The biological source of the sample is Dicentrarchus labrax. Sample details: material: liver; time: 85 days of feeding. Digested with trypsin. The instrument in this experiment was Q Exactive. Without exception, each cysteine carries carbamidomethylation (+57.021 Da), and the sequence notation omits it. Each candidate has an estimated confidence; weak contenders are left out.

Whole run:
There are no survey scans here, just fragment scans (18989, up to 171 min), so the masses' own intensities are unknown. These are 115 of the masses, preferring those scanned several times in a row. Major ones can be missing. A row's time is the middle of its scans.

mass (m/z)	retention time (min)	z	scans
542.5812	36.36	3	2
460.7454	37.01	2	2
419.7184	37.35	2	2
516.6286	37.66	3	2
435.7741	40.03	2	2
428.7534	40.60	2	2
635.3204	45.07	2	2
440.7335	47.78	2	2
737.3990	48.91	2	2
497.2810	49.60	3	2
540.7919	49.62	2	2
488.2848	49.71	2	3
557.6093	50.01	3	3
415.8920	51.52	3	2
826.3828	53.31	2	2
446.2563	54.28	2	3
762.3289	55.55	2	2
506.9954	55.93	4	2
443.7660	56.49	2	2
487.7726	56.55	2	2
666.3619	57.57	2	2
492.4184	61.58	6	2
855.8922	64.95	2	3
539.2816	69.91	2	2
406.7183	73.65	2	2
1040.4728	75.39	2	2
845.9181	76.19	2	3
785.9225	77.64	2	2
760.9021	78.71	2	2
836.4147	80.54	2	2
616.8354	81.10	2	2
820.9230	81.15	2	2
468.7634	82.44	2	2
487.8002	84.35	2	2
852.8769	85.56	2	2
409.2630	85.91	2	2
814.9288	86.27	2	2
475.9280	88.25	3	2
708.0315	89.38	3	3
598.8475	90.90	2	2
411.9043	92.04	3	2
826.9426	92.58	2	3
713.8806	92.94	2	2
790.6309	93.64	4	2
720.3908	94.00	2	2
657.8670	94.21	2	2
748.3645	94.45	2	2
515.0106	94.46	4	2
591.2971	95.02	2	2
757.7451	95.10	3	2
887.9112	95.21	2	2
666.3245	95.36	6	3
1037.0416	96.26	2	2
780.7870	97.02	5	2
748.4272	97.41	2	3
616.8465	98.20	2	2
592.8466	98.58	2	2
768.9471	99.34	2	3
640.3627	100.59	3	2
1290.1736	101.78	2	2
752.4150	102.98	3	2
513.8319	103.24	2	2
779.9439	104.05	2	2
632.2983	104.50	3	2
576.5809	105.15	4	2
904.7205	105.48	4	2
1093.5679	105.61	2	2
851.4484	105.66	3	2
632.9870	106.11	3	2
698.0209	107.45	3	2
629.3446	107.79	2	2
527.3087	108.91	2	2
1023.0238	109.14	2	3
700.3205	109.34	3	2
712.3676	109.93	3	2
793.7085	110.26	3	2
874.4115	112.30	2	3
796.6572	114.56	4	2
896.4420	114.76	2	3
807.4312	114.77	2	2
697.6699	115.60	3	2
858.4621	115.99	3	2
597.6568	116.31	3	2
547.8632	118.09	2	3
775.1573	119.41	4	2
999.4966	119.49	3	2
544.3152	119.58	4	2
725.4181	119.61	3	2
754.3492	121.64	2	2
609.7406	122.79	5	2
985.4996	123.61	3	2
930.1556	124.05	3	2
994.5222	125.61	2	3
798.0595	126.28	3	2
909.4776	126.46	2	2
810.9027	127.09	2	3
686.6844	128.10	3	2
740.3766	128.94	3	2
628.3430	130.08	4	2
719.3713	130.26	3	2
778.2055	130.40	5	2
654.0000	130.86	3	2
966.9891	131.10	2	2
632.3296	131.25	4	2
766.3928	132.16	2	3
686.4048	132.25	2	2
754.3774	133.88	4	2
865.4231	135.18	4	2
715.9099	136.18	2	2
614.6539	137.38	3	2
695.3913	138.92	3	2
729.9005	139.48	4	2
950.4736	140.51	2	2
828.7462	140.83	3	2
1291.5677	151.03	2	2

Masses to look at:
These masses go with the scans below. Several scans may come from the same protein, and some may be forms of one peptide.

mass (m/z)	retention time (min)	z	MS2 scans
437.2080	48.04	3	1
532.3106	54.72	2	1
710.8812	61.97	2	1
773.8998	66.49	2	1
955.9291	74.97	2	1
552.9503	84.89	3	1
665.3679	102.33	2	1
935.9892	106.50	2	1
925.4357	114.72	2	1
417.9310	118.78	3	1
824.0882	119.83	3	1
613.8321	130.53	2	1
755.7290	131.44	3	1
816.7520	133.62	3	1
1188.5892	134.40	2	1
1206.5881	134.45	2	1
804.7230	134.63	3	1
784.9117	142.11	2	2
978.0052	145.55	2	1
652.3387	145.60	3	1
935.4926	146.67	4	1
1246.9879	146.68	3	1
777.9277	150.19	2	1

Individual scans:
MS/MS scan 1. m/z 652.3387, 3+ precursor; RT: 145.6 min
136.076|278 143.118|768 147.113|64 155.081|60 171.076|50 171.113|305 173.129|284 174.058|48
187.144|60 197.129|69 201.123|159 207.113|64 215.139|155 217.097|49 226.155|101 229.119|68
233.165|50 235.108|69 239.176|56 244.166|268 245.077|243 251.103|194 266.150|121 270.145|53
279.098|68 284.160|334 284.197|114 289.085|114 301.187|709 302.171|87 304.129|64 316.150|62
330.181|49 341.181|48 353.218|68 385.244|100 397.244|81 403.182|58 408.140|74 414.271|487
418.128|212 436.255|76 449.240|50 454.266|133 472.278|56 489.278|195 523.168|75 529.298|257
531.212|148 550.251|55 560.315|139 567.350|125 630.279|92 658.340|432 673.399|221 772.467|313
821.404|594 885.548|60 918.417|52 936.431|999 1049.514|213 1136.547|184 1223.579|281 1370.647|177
Likeliest peptide: GIITSIFSSLDYEDIGPK (99%)
Source protein: Hemoglobin beta embryonic-2 (LOC127373149, A0A1L6V011) (or a close relative)
Labelled peaks: {"Y immonium": 136.076, "a2+": 143.118, "y1+": 147.113, "GP internal": 155.081, "b2+": 171.113, "SI-CO internal": 173.129, "IT-CO internal": 187.144, "IT-H2O internal": 197.129, "SI internal": 201.123, "FS-CO internal": 207.113, "IT internal": 215.139, "FS-H2O internal": 217.097, "y2-H2O+": 226.155, "LD internal": 229.119, "FS internal": 235.108, "y2+": 244.166, "ED internal": 245.077, "DY-CO internal": 251.103, "DY internal": 279.098, "y3-NH3+": 284.160, "b3+": 284.197, "y3+": 301.187, "ITS internal": 302.171, "SLD internal": 316.150, "b4+": 385.244, "y4-NH3+": 397.244, "SSLD internal": 403.182, "DYE internal": 408.140, "y4+": 414.271, "TSIF internal": 449.240, "b5-H2O+": 454.266, "b5+": 472.278, "DYED internal": 523.168, "y5+": 529.298, "b6-H2O+": 567.350, "y6+": 658.340, "y7+": 821.404, "y8-H2O+": 918.417, "y8+": 936.431, "y9+": 1049.514, "y10+": 1136.547, "y11+": 1223.579, "y12+": 1370.647}

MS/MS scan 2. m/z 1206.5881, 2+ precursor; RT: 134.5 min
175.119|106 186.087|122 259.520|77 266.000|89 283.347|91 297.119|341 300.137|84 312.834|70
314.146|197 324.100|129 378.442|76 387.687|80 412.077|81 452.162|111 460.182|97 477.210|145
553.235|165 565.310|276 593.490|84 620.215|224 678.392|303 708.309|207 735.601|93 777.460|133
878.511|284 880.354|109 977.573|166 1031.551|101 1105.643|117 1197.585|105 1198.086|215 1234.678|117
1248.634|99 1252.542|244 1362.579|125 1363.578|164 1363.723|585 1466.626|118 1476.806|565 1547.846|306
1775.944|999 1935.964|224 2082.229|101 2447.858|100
Likeliest peptide: QGQYCPMAIEEQVTVIYAGVR (99%)
Source protein: ATP synthase subunit alpha (LOC127376068, A0A8C4HGE2)
Labelled peaks: {"y1+": 175.119, "b2+": 186.087, "b3-NH3+": 297.119, "PMA internal": 300.137, "b3+": 314.146, "YC internal": 324.100, "QYC internal": 452.162, "b4-NH3+": 460.182, "b4+": 477.210, "y5+": 565.310, "b5-NH3+": 620.215, "y6+": 678.392, "y7+": 777.460, "y8+": 878.511, "y9+": 977.573, "y10+": 1105.643, "p-H2O++": 1197.585, "p-NH3++": 1198.086, "y11+": 1234.678, "y12+": 1363.723, "y13+": 1476.806, "y14+": 1547.846, "y16+": 1775.944, "y17+": 1935.964}

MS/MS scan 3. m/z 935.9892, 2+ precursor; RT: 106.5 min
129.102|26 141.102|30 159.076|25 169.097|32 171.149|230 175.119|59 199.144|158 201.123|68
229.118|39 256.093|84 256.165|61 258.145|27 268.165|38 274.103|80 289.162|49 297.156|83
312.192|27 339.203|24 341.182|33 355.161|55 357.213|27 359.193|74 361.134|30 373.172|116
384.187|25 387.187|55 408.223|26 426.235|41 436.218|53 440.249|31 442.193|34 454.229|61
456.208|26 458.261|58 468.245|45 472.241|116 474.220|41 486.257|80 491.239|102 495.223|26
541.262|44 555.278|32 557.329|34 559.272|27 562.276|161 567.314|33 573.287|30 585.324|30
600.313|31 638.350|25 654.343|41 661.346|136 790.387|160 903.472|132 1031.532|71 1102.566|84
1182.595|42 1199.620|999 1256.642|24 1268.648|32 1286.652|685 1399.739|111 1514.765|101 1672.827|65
Likeliest peptide: VVGTDISPAQLEVAMANR (99%)
Source protein: Si:ch211-93g23.2 (A0A8C4IUB3)
Labelled peaks: {"PA-CO internal": 141.102, "GT internal": 159.076, "PA internal": 169.097, "a2+": 171.149, "y1+": 175.119, "b2+": 199.144, "IS internal": 201.123, "DI internal": 229.118, "GTD-H2O internal": 256.093, "b3+": 256.165, "VGT internal": 258.145, "GTD internal": 274.103, "y2+": 289.162, "PAQ internal": 297.156, "b4-H2O+": 339.203, "b4+": 357.213, "VGTD internal": 373.172, "SPAQ internal": 384.187, "GTDI internal": 387.187, "b5-H2O+": 454.229, "b5+": 472.241, "y4+": 491.239, "a6+": 557.329, "y5+": 562.276, "b6-H2O+": 567.314, "b6+": 585.324, "y11++": 600.313, "PAQLEV internal": 638.350, "b7-H2O+": 654.343, "y6+": 661.346, "y7+": 790.387, "y8+": 903.472, "y9+": 1031.532, "y10+": 1102.566, "y11-NH3+": 1182.595, "y11+": 1199.620, "y12-H2O+": 1268.648, "y12+": 1286.652, "y13+": 1399.739, "y14+": 1514.765, "y16+": 1672.827}

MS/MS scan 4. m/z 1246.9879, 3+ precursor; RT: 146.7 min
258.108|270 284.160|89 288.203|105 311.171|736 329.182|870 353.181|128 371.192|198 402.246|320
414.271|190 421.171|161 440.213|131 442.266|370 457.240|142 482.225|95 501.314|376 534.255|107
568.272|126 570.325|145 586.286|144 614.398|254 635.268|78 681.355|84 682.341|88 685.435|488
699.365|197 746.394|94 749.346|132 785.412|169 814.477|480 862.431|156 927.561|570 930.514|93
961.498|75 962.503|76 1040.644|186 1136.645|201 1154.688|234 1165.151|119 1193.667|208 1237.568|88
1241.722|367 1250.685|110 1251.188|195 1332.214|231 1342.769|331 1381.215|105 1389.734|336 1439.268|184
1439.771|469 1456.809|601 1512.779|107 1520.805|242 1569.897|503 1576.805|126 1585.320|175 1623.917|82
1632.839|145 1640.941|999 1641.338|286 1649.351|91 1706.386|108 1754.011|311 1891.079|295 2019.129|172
Likeliest peptide: ISQIQEYVDYNGGPGVQHIALNTSNIIEAIVNLR (99%)
Source protein: 4-hydroxyphenylpyruvate dioxygenase (hpda, A0A8C4GVK9)
Labelled peaks: {"QE internal": 258.108, "y2+": 288.203, "b3-H2O+": 311.171, "b3+": 329.182, "IQE-H2O internal": 353.181, "IQE internal": 371.192, "y3+": 402.246, "a4+": 414.271, "QEY internal": 421.171, "b4+": 442.266, "SQIQ internal": 457.240, "y4+": 501.314, "IQEY internal": 534.255, "b5+": 570.325, "y5+": 614.398, "b6-H2O+": 681.355, "b6-NH3+": 682.341, "y6+": 685.435, "b6+": 699.365, "y7+": 814.477, "b7+": 862.431, "y8+": 927.561, "b8+": 961.498, "b8+ M+1": 962.503, "y9+": 1040.644, "y21++": 1136.645, "y10+": 1154.688, "y22++": 1165.151, "y23++": 1193.667, "y11+": 1241.722, "y24++": 1250.685, "y24++ M+1": 1251.188, "y25++": 1332.214, "y12+": 1342.769, "y26-NH3++": 1381.215, "y26++": 1389.734, "y27++": 1439.268, "y27++ M+1": 1439.771, "y13+": 1456.809, "y28++": 1520.805, "y14+": 1569.897, "y29-NH3++": 1576.805, "y29++": 1585.320, "y15-NH3+": 1623.917, "y15+": 1640.941, "y30++": 1649.351, "y16+": 1754.011, "y17+": 1891.079, "y18+": 2019.129}

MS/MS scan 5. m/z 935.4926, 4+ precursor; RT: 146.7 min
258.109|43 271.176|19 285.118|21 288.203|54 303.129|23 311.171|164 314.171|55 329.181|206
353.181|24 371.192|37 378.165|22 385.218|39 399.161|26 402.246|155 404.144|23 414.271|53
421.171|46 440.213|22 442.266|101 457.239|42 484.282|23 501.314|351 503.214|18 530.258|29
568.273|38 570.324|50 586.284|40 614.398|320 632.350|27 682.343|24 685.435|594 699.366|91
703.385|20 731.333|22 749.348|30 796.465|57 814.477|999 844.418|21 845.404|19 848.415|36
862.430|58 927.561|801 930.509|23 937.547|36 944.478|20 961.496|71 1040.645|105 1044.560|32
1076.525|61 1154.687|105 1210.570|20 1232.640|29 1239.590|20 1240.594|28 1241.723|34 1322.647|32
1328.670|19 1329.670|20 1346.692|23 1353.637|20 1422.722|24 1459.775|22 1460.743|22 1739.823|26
The same neutral mass as scan 4, at another charge and at about the same time. Recurring here: that scan's y4+, y5+, y6+, y7+, y8+, y9+, y10+ and y11+.
Likeliest peptide: ISQIQEYVDYNGGPGVQHIALNTSNIIEAIVNLR (99%)
Source protein: 4-hydroxyphenylpyruvate dioxygenase (hpda, A0A8C4GVK9)
Labelled peaks: {"QE internal": 258.109, "y2-NH3+": 271.176, "NTS-H2O internal": 285.118, "y2+": 288.203, "NTS internal": 303.129, "b3-H2O+": 311.171, "IEA internal": 314.171, "b3+": 329.181, "IQE-H2O internal": 353.181, "IQE internal": 371.192, "YVD internal": 378.165, "y3-NH3+": 385.218, "y3+": 402.246, "a4+": 414.271, "QEY internal": 421.171, "b4+": 442.266, "SQIQ internal": 457.239, "y4+": 501.314, "b5+": 570.324, "y5+": 614.398, "PGVQHI internal": 632.350, "b6-NH3+": 682.343, "y6+": 685.435, "b6+": 699.366, "y7-H2O+": 796.465, "y7+": 814.477, "b7-H2O+": 844.418, "b7-NH3+": 845.404, "b7+": 862.430, "y8+": 927.561, "b8-NH3+": 944.478, "b8+": 961.496, "y9+": 1040.645, "b9+": 1076.525, "y10+": 1154.687, "b10+": 1239.590, "b10+ M+1": 1240.594, "y11+": 1241.723, "b11+": 1353.637}

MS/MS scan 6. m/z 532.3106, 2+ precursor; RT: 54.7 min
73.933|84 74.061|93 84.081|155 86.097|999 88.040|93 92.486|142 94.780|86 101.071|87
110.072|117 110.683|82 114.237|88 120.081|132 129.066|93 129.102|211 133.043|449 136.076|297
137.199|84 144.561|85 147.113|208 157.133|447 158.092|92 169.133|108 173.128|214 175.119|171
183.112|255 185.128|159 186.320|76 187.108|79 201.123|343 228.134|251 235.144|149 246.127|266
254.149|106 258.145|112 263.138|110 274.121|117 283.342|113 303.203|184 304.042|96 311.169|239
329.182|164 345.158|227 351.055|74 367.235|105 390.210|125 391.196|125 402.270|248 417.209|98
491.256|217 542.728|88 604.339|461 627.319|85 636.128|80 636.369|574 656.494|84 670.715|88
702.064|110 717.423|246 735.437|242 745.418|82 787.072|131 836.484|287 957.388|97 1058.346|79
Likeliest peptide: AGVTVYAVGVK (99%)
Source protein: Collagen type VI alpha 6 chain (LOC127362922, A0A8P4GET1)
Labelled peaks: {"T immonium": 74.061, "K-NH3 immonium": 84.081, "a2+": 101.071, "b2+": 129.066, "y1-H2O+": 129.102, "Y immonium": 136.076, "y1+": 147.113, "b3+": 228.134, "GVT internal": 258.145, "y3+": 303.203, "b4-H2O+": 311.169, "b4+": 329.182, "YAVG internal": 391.196, "y4+": 402.270, "y6+": 636.369, "y7+": 735.437, "y8+": 836.484}
Likely co-fragmented peptide: ALCIITGASR (2+), giving y1+ 175.119, b2+ 185.128, b3+ 345.158, y4+ 390.210, y5+ 491.256, y6+ 604.339, y7+ 717.423

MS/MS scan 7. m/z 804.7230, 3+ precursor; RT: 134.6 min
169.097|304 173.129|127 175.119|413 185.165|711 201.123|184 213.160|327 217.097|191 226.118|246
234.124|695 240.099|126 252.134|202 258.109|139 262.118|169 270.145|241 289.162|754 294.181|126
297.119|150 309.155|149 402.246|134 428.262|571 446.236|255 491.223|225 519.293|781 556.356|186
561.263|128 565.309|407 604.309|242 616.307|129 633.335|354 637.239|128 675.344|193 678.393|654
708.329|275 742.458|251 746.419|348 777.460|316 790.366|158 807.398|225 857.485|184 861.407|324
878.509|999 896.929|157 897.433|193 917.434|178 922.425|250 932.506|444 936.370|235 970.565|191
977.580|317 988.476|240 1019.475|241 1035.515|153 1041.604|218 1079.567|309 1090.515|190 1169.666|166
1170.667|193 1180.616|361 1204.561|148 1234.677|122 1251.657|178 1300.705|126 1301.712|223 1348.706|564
Same neutral mass as scan 2, in a different charge state and at about the same time. Shared peaks include that scan's y1+, y5+, y6+, y7+, y8+, y9+ and y11+.
Likeliest peptide: QGQYCPMAIEEQVTVIYAGVR (90%)
Source protein: ATP synthase subunit alpha (LOC127376068, A0A8C4HGE2)
Labelled peaks: {"y1+": 175.119, "b3-NH3+": 297.119, "y4+": 402.246, "y5+": 565.309, "b5+": 637.239, "y6+": 678.393, "y7+": 777.460, "y8+": 878.509, "b8+": 936.370, "y9+": 977.580, "y11+": 1234.677}
Likely co-fragmented peptide: NFPATFWLNPQFK (2+), giving b2+ 262.118, y2+ 294.181, y4+ 519.293, y5+ 633.335, y6+ 746.419, y8+ 1079.567, y9+ 1180.616, y10+ 1251.657, y11+ 1348.706

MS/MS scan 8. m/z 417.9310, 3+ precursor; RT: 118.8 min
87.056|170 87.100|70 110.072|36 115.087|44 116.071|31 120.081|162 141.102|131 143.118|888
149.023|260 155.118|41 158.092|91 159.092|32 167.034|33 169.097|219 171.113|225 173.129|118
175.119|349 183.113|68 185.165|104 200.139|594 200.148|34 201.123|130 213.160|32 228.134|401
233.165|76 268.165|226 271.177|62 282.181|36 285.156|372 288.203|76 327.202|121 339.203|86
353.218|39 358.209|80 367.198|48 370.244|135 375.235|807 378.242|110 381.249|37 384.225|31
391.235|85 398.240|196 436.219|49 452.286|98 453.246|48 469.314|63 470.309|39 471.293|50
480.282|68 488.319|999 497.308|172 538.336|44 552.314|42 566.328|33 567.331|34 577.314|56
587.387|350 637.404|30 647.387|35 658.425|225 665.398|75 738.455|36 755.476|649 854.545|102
Likeliest peptide: GLNIVPAVISLR (99%)
Source protein: Collagen type VI alpha 6 chain (LOC127362922, A0A8P4GET1)
Labelled peaks: {"N immonium": 87.056, "PA-CO internal": 141.102, "a2+": 143.118, "y1-NH3+": 158.092, "PA internal": 169.097, "b2+": 171.113, "IS-CO internal": 173.129, "y1+": 175.119, "IS-H2O internal": 183.113, "IV-CO internal": 185.165, "LN-CO internal": 200.139, "IS internal": 201.123, "IV internal": 213.160, "LN internal": 228.134, "VPA internal": 268.165, "y2-NH3+": 271.177, "b3+": 285.156, "y2+": 288.203, "NIV internal": 327.202, "y3-NH3+": 358.209, "a4+": 370.244, "y3+": 375.235, "y7++": 378.242, "IVPA internal": 381.249, "b4+": 398.240, "a5+": 469.314, "y4-H2O+": 470.309, "y4-NH3+": 471.293, "b5-NH3+": 480.282, "y4+": 488.319, "b5+": 497.308, "y5+": 587.387, "a7+": 637.404, "b7-H2O+": 647.387, "y6+": 658.425, "b7+": 665.398, "y7-NH3+": 738.455, "y7+": 755.476, "y8+": 854.545}

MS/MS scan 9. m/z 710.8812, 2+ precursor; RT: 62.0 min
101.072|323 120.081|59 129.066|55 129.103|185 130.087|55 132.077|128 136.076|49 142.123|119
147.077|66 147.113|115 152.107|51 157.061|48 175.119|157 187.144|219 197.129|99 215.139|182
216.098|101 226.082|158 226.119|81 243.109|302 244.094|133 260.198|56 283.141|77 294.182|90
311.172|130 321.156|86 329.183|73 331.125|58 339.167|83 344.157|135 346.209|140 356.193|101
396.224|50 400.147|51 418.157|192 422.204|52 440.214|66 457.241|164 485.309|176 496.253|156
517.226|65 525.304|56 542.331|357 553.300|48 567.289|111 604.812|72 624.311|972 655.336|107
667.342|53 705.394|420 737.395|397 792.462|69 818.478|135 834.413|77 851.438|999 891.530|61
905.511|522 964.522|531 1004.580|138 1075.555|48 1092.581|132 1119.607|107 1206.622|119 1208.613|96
Likeliest peptide: LTNQLNIGASAYR (99%)
Source protein: Collagen type VI alpha 6 chain (LOC127362922, A0A8P4GET1)
Labelled peaks: {"Q immonium": 101.072, "GA internal": 129.066, "Y immonium": 136.076, "y1+": 175.119, "a2+": 187.144, "b2-H2O+": 197.129, "b2+": 215.139, "TN internal": 216.098, "NQ internal": 243.109, "b3-H2O+": 311.172, "y2-NH3+": 321.156, "b3+": 329.183, "TNQ internal": 344.157, "NQL internal": 356.193, "b4-NH3+": 440.214, "b4+": 457.241, "y4+": 496.253, "b5-NH3+": 553.300, "y5+": 567.289, "y6+": 624.311, "b6-NH3+": 667.342, "y7+": 737.395, "y8-NH3+": 834.413, "y8+": 851.438, "y9+": 964.522, "y10-NH3+": 1075.555, "y10+": 1092.581, "y11+": 1206.622}

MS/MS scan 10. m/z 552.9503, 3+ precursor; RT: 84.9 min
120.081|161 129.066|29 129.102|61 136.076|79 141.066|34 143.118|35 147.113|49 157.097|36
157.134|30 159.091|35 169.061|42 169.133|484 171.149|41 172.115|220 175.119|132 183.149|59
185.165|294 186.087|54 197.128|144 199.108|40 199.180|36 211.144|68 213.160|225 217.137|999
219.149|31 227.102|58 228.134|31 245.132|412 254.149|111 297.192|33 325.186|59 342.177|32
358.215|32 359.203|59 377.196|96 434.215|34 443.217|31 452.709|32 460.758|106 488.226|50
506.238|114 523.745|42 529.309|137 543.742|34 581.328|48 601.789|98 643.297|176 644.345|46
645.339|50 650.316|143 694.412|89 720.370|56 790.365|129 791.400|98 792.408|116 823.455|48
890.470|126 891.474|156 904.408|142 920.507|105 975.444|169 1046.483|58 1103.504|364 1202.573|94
Likeliest peptide: MILPVGAANFHEAMR (99%)
Source protein: Beta-enolase (A0A8C4E093)
Labelled peaks: {"F immonium": 120.081, "GA internal": 129.066, "VG-CO internal": 129.102, "VG internal": 157.097, "PV-CO internal": 169.133, "y1+": 175.119, "LP-CO internal": 183.149, "AN internal": 186.087, "PV internal": 197.128, "LP internal": 211.144, "a2+": 217.137, "VGA internal": 228.134, "b2+": 245.132, "PVG internal": 254.149, "PVGA internal": 325.186, "b3+": 358.215, "y3+": 377.196, "y7++": 452.709, "y8++": 488.226, "y4+": 506.238, "y9++": 523.745, "y10-NH3++": 543.742, "y11++": 601.789, "y5+": 643.297, "y12++": 650.316, "y6+": 790.365, "y7+": 904.408, "y8+": 975.444, "y9+": 1046.483, "y10+": 1103.504, "y11+": 1202.573}

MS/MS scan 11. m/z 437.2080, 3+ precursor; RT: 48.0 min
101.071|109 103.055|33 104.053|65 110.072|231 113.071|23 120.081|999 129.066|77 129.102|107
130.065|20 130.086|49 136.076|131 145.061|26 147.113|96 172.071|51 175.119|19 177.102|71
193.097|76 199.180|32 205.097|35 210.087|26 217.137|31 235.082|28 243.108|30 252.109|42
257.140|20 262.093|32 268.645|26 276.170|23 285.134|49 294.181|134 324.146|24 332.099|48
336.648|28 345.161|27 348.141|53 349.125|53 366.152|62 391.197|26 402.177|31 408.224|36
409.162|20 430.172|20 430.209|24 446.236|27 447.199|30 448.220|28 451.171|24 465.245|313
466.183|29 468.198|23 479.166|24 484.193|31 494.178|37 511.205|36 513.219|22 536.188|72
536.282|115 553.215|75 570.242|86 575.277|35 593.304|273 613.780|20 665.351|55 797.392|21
Likeliest peptide: NNHFGFGAGNFK (98%)
Source protein: 4-hydroxyphenylpyruvate dioxygenase (hpda, A0A8C4GVK9)
Labelled peaks: {"GA-CO internal": 101.071, "H immonium": 110.072, "F immonium": 120.081, "GA internal": 129.066, "y1-H2O+": 129.102, "y1-NH3+": 130.086, "y1+": 147.113, "GN internal": 172.071, "FG-CO internal": 177.102, "FG internal": 205.097, "AGN internal": 243.108, "NH internal": 252.109, "HF-CO internal": 257.140, "y5++": 268.645, "y2-H2O+": 276.170, "HF internal": 285.134, "y2+": 294.181, "b3-H2O+": 348.141, "b3-NH3+": 349.125, "b3+": 366.152, "y3-NH3+": 391.197, "y3+": 408.224, "y4-NH3+": 448.220, "y4+": 465.245, "b4+": 513.219, "y5+": 536.282, "b5-NH3+": 553.215, "b5+": 570.242, "y6+": 593.304, "y8+": 797.392}

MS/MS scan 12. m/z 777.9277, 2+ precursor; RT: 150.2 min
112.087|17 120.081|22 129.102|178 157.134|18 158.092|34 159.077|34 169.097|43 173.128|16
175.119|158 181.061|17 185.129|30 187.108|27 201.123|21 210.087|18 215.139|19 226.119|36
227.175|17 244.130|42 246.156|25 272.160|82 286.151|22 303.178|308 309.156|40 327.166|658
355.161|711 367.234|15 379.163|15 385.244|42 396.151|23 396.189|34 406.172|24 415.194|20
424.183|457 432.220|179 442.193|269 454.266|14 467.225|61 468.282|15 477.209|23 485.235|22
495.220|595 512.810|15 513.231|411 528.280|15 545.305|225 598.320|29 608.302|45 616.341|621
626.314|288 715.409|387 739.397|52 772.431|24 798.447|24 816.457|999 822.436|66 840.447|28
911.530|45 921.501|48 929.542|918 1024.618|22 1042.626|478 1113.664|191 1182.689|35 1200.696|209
Likeliest peptide: (pyro)-QSGVSALLTVALEGAR (99%)
Source protein: Collagen type VI alpha 6 chain (LOC127362922, A0A8P4GET1)
Labelled peaks: {"R-NH3 immonium": 112.087, "AL-CO internal": 157.134, "y1-NH3+": 158.092, "SA internal": 159.077, "VS-H2O internal": 169.097, "TV-CO internal": 173.128, "y1+": 175.119, "b2-H2O+": 181.061, "AL internal": 185.129, "VS internal": 187.108, "TV internal": 201.123, "LT internal": 215.139, "SGV-H2O internal": 226.119, "LL internal": 227.175, "SGV internal": 244.130, "y2+": 246.156, "SAL internal": 272.160, "y3-NH3+": 286.151, "y3+": 303.178, "a4+": 327.166, "b4+": 355.161, "SALL internal": 385.244, "y4-NH3+": 415.194, "b5-H2O+": 424.183, "y4+": 432.220, "b5+": 442.193, "a6+": 485.235, "b6-H2O+": 495.220, "y10-H2O++": 512.810, "b6+": 513.231, "y5-NH3+": 528.280, "y5+": 545.305, "a7+": 598.320, "b7-H2O+": 608.302, "y6+": 616.341, "b7+": 626.314, "y7+": 715.409, "b8+": 739.397, "y8-H2O+": 798.447, "y8+": 816.457, "b9-H2O+": 822.436, "b9+": 840.447, "y9-H2O+": 911.530, "b10-H2O+": 921.501, "y9+": 929.542, "y10-H2O+": 1024.618, "y10+": 1042.626, "y11+": 1113.664, "y12-H2O+": 1182.689, "y12+": 1200.696}

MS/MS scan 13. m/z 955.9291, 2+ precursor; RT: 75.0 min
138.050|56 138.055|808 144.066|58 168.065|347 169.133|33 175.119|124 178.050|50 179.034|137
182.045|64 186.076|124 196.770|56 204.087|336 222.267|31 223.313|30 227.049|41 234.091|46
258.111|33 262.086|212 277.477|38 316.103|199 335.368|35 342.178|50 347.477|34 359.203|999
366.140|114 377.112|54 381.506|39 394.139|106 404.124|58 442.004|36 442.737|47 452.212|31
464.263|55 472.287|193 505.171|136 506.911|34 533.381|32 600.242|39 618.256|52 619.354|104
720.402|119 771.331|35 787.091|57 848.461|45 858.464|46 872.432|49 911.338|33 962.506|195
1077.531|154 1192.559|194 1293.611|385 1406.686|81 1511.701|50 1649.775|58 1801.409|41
Likeliest peptide: TCDQLTDDGGQTFIPSR (99%)
Source protein: Collagen type VI alpha 6 chain (LOC127362922, A0A8P4GET1)
Labelled peaks: {"y1+": 175.119, "a2+": 234.091, "b2+": 262.086, "y3-NH3+": 342.178, "y3+": 359.203, "b3+": 377.112, "CDQ internal": 404.124, "y4+": 472.287, "b4+": 505.171, "b5-H2O+": 600.242, "b5+": 618.256, "y5+": 619.354, "y6+": 720.402, "y7+": 848.461, "y9+": 962.506, "y10+": 1077.531, "y11+": 1192.559, "y12+": 1293.611, "y13+": 1406.686, "y15+": 1649.775}

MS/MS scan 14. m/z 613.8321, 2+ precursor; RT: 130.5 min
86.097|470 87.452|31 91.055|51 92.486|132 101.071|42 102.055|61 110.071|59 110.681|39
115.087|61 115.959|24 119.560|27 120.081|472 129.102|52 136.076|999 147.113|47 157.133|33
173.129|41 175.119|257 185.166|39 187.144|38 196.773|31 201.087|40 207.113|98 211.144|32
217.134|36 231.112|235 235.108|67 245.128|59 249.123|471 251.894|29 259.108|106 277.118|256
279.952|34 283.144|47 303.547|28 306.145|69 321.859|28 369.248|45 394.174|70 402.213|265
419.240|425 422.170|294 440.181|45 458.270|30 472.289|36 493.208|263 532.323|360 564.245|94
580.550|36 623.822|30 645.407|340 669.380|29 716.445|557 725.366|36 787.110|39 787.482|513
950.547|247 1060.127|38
Likeliest peptide: EFYAALLPFR (99%)
Source protein: Si:ch211-93g23.2 (A0A8C4IUB3)
Labelled peaks: {"L/I immonium": 86.097, "a1+": 102.055, "F immonium": 120.081, "Y immonium": 136.076, "y1+": 175.119, "YA-CO internal": 207.113, "LP internal": 211.144, "PF-CO internal": 217.134, "YA internal": 235.108, "PF internal": 245.128, "a2+": 249.123, "b2-H2O+": 259.108, "b2+": 277.118, "YAA internal": 306.145, "AALL internal": 369.248, "y3-NH3+": 402.213, "y3+": 419.240, "b3-H2O+": 422.170, "b3+": 440.181, "b4-H2O+": 493.208, "y4+": 532.323, "b5-H2O+": 564.245, "y5+": 645.407, "y6+": 716.445, "y7+": 787.482, "y8+": 950.547}

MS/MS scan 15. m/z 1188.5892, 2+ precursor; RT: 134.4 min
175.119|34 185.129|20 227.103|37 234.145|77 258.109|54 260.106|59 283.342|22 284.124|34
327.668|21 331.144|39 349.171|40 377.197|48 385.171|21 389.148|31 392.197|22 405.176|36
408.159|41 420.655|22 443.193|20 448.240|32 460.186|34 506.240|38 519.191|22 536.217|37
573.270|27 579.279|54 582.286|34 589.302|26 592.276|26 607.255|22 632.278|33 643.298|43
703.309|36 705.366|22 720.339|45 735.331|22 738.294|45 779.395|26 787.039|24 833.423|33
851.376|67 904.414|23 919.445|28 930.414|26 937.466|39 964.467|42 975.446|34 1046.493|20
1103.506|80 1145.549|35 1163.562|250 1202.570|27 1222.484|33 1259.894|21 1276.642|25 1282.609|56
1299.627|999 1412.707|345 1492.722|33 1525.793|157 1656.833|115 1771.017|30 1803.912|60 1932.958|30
Compared with scan 10, the neutral mass is about 719.33 Da heavier. Shared peaks include that scan's y3+, y4+, y5+, y7+, y8+, y9+, y10+ and y11+. Moved by the same mass: scan 10's b2+ to 964.467 (b8+ here).
Likeliest peptide: LAMQEFMILPVGAANFHEAMR (99%)
Source protein: Beta-enolase (A0A8C4E093)
Labelled peaks: {"y1+": 175.119, "b2+": 185.129, "QE internal": 258.109, "MQ internal": 260.106, "AMQ internal": 331.144, "y3+": 377.197, "MQE internal": 389.148, "QEF internal": 405.176, "EFM internal": 408.159, "AMQE internal": 460.186, "y4+": 506.240, "MQEF internal": 536.217, "b5+": 573.270, "y5+": 643.298, "b6-NH3+": 703.309, "b6+": 720.339, "b7+": 851.376, "y7+": 904.414, "b8+": 964.467, "y8+": 975.446, "y9+": 1046.493, "y10+": 1103.506, "y11+": 1202.570, "y12-NH3+": 1282.609, "y12+": 1299.627, "y13+": 1412.707, "y14+": 1525.793, "y15+": 1656.833, "y16+": 1803.912, "y17+": 1932.958}

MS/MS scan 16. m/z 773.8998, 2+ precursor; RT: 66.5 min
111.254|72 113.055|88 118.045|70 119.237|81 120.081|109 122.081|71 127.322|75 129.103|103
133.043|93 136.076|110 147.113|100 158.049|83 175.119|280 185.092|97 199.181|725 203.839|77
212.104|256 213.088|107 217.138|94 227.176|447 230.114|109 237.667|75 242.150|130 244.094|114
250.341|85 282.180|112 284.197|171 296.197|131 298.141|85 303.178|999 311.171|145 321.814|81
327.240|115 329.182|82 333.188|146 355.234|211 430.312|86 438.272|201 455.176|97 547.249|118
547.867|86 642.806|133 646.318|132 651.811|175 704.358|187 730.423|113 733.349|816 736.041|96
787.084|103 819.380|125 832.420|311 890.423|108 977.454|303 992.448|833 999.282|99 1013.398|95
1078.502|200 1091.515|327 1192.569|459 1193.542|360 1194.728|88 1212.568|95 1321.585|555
Likeliest peptide: LLQTVCVSVEDQR (99%)
Source protein: Collagen type VI alpha 6 chain (LOC127362922, A0A8P4GET1)
Labelled peaks: {"C(cam) immonium": 133.043, "y1+": 175.119, "a2+": 199.181, "QT-H2O internal": 212.104, "b2+": 227.176, "QT internal": 230.114, "LQ internal": 242.150, "DQ internal": 244.094, "y2+": 303.178, "QTV-H2O internal": 311.171, "a3+": 327.240, "QTV internal": 329.182, "b3+": 355.234, "b4-H2O+": 438.272, "y4+": 547.249, "y5+": 646.318, "y11-H2O++": 651.811, "y6+": 733.349, "y7+": 832.420, "y8+": 992.448, "y9+": 1091.515, "y10+": 1192.569}

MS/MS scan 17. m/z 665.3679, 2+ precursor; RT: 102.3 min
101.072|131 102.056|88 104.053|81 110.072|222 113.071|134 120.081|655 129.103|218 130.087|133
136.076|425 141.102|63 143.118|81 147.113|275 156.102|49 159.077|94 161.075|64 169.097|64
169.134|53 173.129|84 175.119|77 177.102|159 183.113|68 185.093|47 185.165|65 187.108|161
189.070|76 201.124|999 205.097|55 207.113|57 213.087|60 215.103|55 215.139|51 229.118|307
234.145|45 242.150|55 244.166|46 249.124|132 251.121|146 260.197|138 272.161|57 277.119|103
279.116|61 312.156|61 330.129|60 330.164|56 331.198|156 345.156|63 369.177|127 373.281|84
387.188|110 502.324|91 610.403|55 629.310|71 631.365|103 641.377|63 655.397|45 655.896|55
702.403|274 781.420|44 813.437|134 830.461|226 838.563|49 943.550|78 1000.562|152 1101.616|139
Likeliest peptide: DITGLQAEEILK (99%)
Source protein: Tyrosine-protein phosphatase non-receptor type (ptpn6, A0A8C4F0C7)
Labelled peaks: {"Q immonium": 101.072, "E immonium": 102.056, "y1-H2O+": 129.103, "y1-NH3+": 130.087, "y1+": 147.113, "TG internal": 159.077, "a2+": 201.124, "IT internal": 215.139, "b2+": 229.118, "LQ internal": 242.150, "y2+": 260.197, "ITG internal": 272.161, "b3-H2O+": 312.156, "AEE internal": 330.129, "b3+": 330.164, "b4-H2O+": 369.177, "y3+": 373.281, "b4+": 387.188, "y4+": 502.324, "y5+": 631.365, "y6+": 702.403, "y7-NH3+": 813.437, "y7+": 830.461, "y8+": 943.550, "y9+": 1000.562, "y10+": 1101.616}

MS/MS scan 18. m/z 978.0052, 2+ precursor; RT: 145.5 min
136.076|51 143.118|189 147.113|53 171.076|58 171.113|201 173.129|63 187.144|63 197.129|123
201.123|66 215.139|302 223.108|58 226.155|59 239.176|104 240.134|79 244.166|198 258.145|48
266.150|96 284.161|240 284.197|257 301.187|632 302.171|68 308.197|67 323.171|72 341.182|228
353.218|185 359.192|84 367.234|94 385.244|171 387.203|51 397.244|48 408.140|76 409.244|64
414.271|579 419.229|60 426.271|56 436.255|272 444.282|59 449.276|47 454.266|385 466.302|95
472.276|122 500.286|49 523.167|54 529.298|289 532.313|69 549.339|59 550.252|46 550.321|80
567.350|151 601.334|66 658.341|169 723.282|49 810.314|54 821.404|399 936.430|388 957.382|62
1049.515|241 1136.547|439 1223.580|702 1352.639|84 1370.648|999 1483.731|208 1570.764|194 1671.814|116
The same neutral mass as scan 1, in a different charge state and at about the same time. The peaks in common include that scan's y5+, y6+, y7+, y8+, y9+, y10+, y11+ and y12+.
Likeliest peptide: GIITSIFSSLDYEDIGPK (99%)
Source protein: Hemoglobin beta embryonic-2 (LOC127373149, A0A1L6V011) (or a close relative)
Labelled peaks: {"Y immonium": 136.076, "a2+": 143.118, "y1+": 147.113, "b2+": 171.113, "SI-CO internal": 173.129, "IT-CO internal": 187.144, "IT-H2O internal": 197.129, "SI internal": 201.123, "IT internal": 215.139, "y2-H2O+": 226.155, "y2+": 244.166, "y3-NH3+": 284.161, "b3+": 284.197, "y3+": 301.187, "ITS internal": 302.171, "b4-H2O+": 367.234, "b4+": 385.244, "y4-NH3+": 397.244, "DYE internal": 408.140, "y4+": 414.271, "a5+": 444.282, "b5-H2O+": 454.266, "b5+": 472.276, "DYED internal": 523.167, "y5+": 529.298, "b6-H2O+": 567.350, "y6+": 658.341, "y7+": 821.404, "y8+": 936.430, "y9+": 1049.515, "y10+": 1136.547, "y11+": 1223.580, "y12-H2O+": 1352.639, "y12+": 1370.648, "y13+": 1483.731, "y14+": 1570.764, "y15+": 1671.814}

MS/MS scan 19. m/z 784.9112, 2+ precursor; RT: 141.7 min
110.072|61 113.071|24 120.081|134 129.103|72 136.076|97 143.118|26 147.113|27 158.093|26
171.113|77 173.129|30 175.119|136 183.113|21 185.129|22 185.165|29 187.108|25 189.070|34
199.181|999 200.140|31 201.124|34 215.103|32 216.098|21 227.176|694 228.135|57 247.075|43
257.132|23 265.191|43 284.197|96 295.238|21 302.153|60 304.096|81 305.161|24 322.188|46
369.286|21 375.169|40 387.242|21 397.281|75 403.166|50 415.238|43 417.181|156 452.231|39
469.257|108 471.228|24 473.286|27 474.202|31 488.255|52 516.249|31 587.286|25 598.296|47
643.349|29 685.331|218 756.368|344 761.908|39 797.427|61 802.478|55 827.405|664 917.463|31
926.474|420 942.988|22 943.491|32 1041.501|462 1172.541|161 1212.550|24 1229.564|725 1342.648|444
Likeliest peptide: IIIGMDVAASEFFR (99%)
Source protein: Beta-enolase (A0A8C4E093)
Labelled peaks: {"F immonium": 120.081, "IG-CO internal": 143.118, "y1-NH3+": 158.093, "IG internal": 171.113, "y1+": 175.119, "DV-CO internal": 187.108, "GM internal": 189.070, "a2+": 199.181, "DV internal": 215.103, "b2+": 227.176, "MD internal": 247.075, "IIG internal": 284.197, "IGM internal": 302.153, "GMD internal": 304.096, "y2-NH3+": 305.161, "y2+": 322.188, "a4+": 369.286, "b4+": 397.281, "GMDV internal": 403.166, "IIGM internal": 415.238, "IGMD internal": 417.181, "y3-NH3+": 452.231, "y3+": 469.257, "y4+": 598.296, "b6+": 643.349, "y5+": 685.331, "y6+": 756.368, "y7+": 827.405, "y8+": 926.474, "y9+": 1041.501, "y10+": 1172.541, "y11+": 1229.564, "y12+": 1342.648}

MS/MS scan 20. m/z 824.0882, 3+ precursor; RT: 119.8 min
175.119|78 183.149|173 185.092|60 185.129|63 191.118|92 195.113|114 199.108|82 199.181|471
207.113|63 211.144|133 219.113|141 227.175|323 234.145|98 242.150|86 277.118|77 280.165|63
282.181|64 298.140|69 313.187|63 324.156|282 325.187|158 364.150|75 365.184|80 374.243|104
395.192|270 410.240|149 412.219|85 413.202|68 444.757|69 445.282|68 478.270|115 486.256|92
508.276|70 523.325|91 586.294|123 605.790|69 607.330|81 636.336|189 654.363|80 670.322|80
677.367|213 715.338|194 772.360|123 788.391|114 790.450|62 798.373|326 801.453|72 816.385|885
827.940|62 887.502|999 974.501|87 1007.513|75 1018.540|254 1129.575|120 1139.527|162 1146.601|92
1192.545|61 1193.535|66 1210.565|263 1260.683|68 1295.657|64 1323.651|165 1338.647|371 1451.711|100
Likeliest peptide: IIFAFESPLNPGNEEMGQHLVK (60%)
Source protein: 4-hydroxyphenylpyruvate dioxygenase (hpda, A0A8C4GVK9), if the peptide is right
Labelled peaks: {"a2+": 199.181, "b2+": 227.175, "b3+": 374.243, "b4+": 445.282, "y12+": 1338.647}

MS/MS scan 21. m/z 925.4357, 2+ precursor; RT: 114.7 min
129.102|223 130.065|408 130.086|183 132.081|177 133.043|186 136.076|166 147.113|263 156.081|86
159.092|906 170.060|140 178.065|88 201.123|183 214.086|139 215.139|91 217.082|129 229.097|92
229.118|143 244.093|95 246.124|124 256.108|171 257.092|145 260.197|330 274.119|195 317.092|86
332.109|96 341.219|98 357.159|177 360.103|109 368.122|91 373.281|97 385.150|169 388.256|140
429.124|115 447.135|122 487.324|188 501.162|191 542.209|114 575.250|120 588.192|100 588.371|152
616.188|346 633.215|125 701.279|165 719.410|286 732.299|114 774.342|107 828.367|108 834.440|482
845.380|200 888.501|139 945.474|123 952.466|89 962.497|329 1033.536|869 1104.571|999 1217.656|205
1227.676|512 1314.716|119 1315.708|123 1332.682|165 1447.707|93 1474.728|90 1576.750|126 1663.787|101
Likeliest peptide: WSEDDLAAQDMTNIIK (99%)
Source protein: Holocytochrome c-type synthase (LOC127369177, A0A8P4K4W3)
Labelled peaks: {"y1-H2O+": 129.102, "y1-NH3+": 130.086, "y1+": 147.113, "W immonium": 159.092, "DL-CO internal": 201.123, "SE internal": 217.082, "DL internal": 229.118, "QD internal": 244.093, "a2+": 246.124, "b2-H2O+": 256.108, "y2+": 260.197, "b2+": 274.119, "SED internal": 332.109, "NII internal": 341.219, "EDD internal": 360.103, "y3+": 373.281, "b3-H2O+": 385.150, "SEDD internal": 447.135, "y4+": 487.324, "y5+": 588.371, "b5+": 633.215, "y6+": 719.410, "y7+": 834.440, "y8-NH3+": 945.474, "y8+": 962.497, "y9+": 1033.536, "y10+": 1104.571, "y11+": 1217.656, "y12+": 1332.682, "y13+": 1447.707, "y14+": 1576.750, "y15+": 1663.787}

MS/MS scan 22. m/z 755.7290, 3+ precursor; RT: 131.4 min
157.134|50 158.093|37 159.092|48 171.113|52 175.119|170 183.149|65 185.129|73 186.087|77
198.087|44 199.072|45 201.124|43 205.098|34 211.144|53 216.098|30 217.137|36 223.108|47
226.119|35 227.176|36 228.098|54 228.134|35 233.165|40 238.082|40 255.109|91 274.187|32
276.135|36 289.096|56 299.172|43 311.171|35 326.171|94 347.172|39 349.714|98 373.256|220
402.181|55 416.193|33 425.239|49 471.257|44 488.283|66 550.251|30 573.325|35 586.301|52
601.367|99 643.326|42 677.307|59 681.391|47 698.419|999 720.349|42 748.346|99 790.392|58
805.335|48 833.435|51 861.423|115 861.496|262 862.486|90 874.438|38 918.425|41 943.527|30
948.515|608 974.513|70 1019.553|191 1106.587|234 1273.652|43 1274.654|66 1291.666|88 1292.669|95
Likeliest peptide: LAFGACAGLIGQSASYPLDVVR (99%)
Source protein: Mitochondrial coenzyme A transporter SLC25A42 (LOC127350270, A0A8C4FDX3)
Labelled peaks: {"a2+": 157.134, "y1-NH3+": 158.093, "GL internal": 171.113, "y1+": 175.119, "PL-CO internal": 183.149, "b2+": 185.129, "GQ internal": 186.087, "QS-H2O internal": 198.087, "FG internal": 205.098, "PL internal": 211.144, "QS internal": 216.098, "LI internal": 227.176, "y2+": 274.187, "AFG internal": 276.135, "GAC internal": 289.096, "IGQ internal": 299.172, "PLD internal": 326.171, "AFGA internal": 347.172, "y6++": 349.714, "y3+": 373.256, "CAGL internal": 402.181, "PLDV internal": 425.239, "y4-NH3+": 471.257, "y4+": 488.283, "y5+": 601.367, "y6-NH3+": 681.391, "y6+": 698.419, "a8+": 720.349, "b8+": 748.346, "a9+": 833.435, "b9+": 861.423, "y8+": 948.515, "b10+": 974.513, "y9+": 1019.553, "y10+": 1106.587, "y12-H2O+": 1273.652, "y12-H2O+ M+1": 1274.654, "y12+": 1291.666, "y12+ M+1": 1292.669}

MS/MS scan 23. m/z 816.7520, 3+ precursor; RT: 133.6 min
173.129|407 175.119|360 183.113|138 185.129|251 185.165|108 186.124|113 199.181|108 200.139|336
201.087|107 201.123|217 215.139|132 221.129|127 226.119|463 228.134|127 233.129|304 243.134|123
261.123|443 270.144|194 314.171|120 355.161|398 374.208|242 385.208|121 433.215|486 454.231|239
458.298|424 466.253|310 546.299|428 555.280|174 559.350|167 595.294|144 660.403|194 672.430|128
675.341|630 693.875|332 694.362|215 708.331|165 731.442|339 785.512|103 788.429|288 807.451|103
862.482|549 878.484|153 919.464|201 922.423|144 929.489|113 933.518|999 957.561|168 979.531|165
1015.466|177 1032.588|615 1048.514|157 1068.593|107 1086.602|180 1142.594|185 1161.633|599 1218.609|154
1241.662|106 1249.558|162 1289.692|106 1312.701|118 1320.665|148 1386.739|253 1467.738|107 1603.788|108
Likeliest peptide: unassigned

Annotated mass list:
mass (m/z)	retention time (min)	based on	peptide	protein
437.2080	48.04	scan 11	NNHFGFGAGNFK	hpda
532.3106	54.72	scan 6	AGVTVYAVGVK	Collagen type VI alpha 6 chain (A0A8P4GET1)
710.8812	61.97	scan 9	LTNQLNIGASAYR	Collagen type VI alpha 6 chain (A0A8P4GET1)
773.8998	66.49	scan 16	LLQTVCVSVEDQR	Collagen type VI alpha 6 chain (A0A8P4GET1)
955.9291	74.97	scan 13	TCDQLTDDGGQTFIPSR	Collagen type VI alpha 6 chain (A0A8P4GET1)
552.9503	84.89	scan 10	MILPVGAANFHEAMR	Beta-enolase (A0A8C4E093)
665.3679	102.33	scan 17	DITGLQAEEILK	ptpn6
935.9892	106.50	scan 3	VVGTDISPAQLEVAMANR	Si:ch211-93g23.2 (A0A8C4IUB3)
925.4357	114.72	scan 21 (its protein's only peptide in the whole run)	WSEDDLAAQDMTNIIK	Holocytochrome c-type synthase (A0A8P4K4W3) (rests on one peptide)
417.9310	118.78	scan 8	GLNIVPAVISLR	Collagen type VI alpha 6 chain (A0A8P4GET1)
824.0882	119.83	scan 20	IIFAFESPLNPGNEEMGQHLVK (uncertain)	hpda, if the peptide is right
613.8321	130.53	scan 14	EFYAALLPFR	Si:ch211-93g23.2 (A0A8C4IUB3)
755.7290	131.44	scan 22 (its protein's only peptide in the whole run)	LAFGACAGLIGQSASYPLDVVR	Mitochondrial coenzyme A transporter SLC25A42 (A0A8C4FDX3) (rests on one peptide)
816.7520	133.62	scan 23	no label	-
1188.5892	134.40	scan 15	LAMQEFMILPVGAANFHEAMR	Beta-enolase (A0A8C4E093)
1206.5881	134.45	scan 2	QGQYCPMAIEEQVTVIYAGVR	ATP synthase subunit alpha (A0A8C4HGE2)
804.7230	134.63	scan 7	QGQYCPMAIEEQVTVIYAGVR	ATP synthase subunit alpha (A0A8C4HGE2)
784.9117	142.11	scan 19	IIIGMDVAASEFFR	Beta-enolase (A0A8C4E093)
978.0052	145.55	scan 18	GIITSIFSSLDYEDIGPK	Hemoglobin beta embryonic-2 (A0A1L6V011) (or a close relative)
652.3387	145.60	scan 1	GIITSIFSSLDYEDIGPK	Hemoglobin beta embryonic-2 (A0A1L6V011) (or a close relative)
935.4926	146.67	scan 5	ISQIQEYVDYNGGPGVQHIALNTSNIIEAIVNLR	hpda
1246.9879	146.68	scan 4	ISQIQEYVDYNGGPGVQHIALNTSNIIEAIVNLR	hpda
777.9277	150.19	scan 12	(pyro)-QSGVSALLTVALEGAR	Collagen type VI alpha 6 chain (A0A8P4GET1)

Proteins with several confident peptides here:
- Scans 3 and 14: 2 peptides of Si:ch211-93g23.2 (A0A8C4IUB3). These scans cover residues 65-82 and 161-170 of its 324 residues.
- Scans 4, 5 and 11: 2 peptides of 4-hydroxyphenylpyruvate dioxygenase (hpda, A0A8C4GVK9). These scans cover residues 250-283 and 355-366 of its 398 residues. Scan 20 may belong here too.
- Scans 6, 8, 9, 12, 13 and 16: 6 peptides of Collagen type VI alpha 6 chain (LOC127362922, A0A8P4GET1). These scans cover residues 412-424, 457-469, 753-763, 1726-1741, 2291-2302 and 2573-2589 of its 2779 residues.
- Scans 10, 15 and 19: 3 peptides of Beta-enolase (A0A8C4E093). These scans cover residues 190-210 and 267-280 of its 478 residues.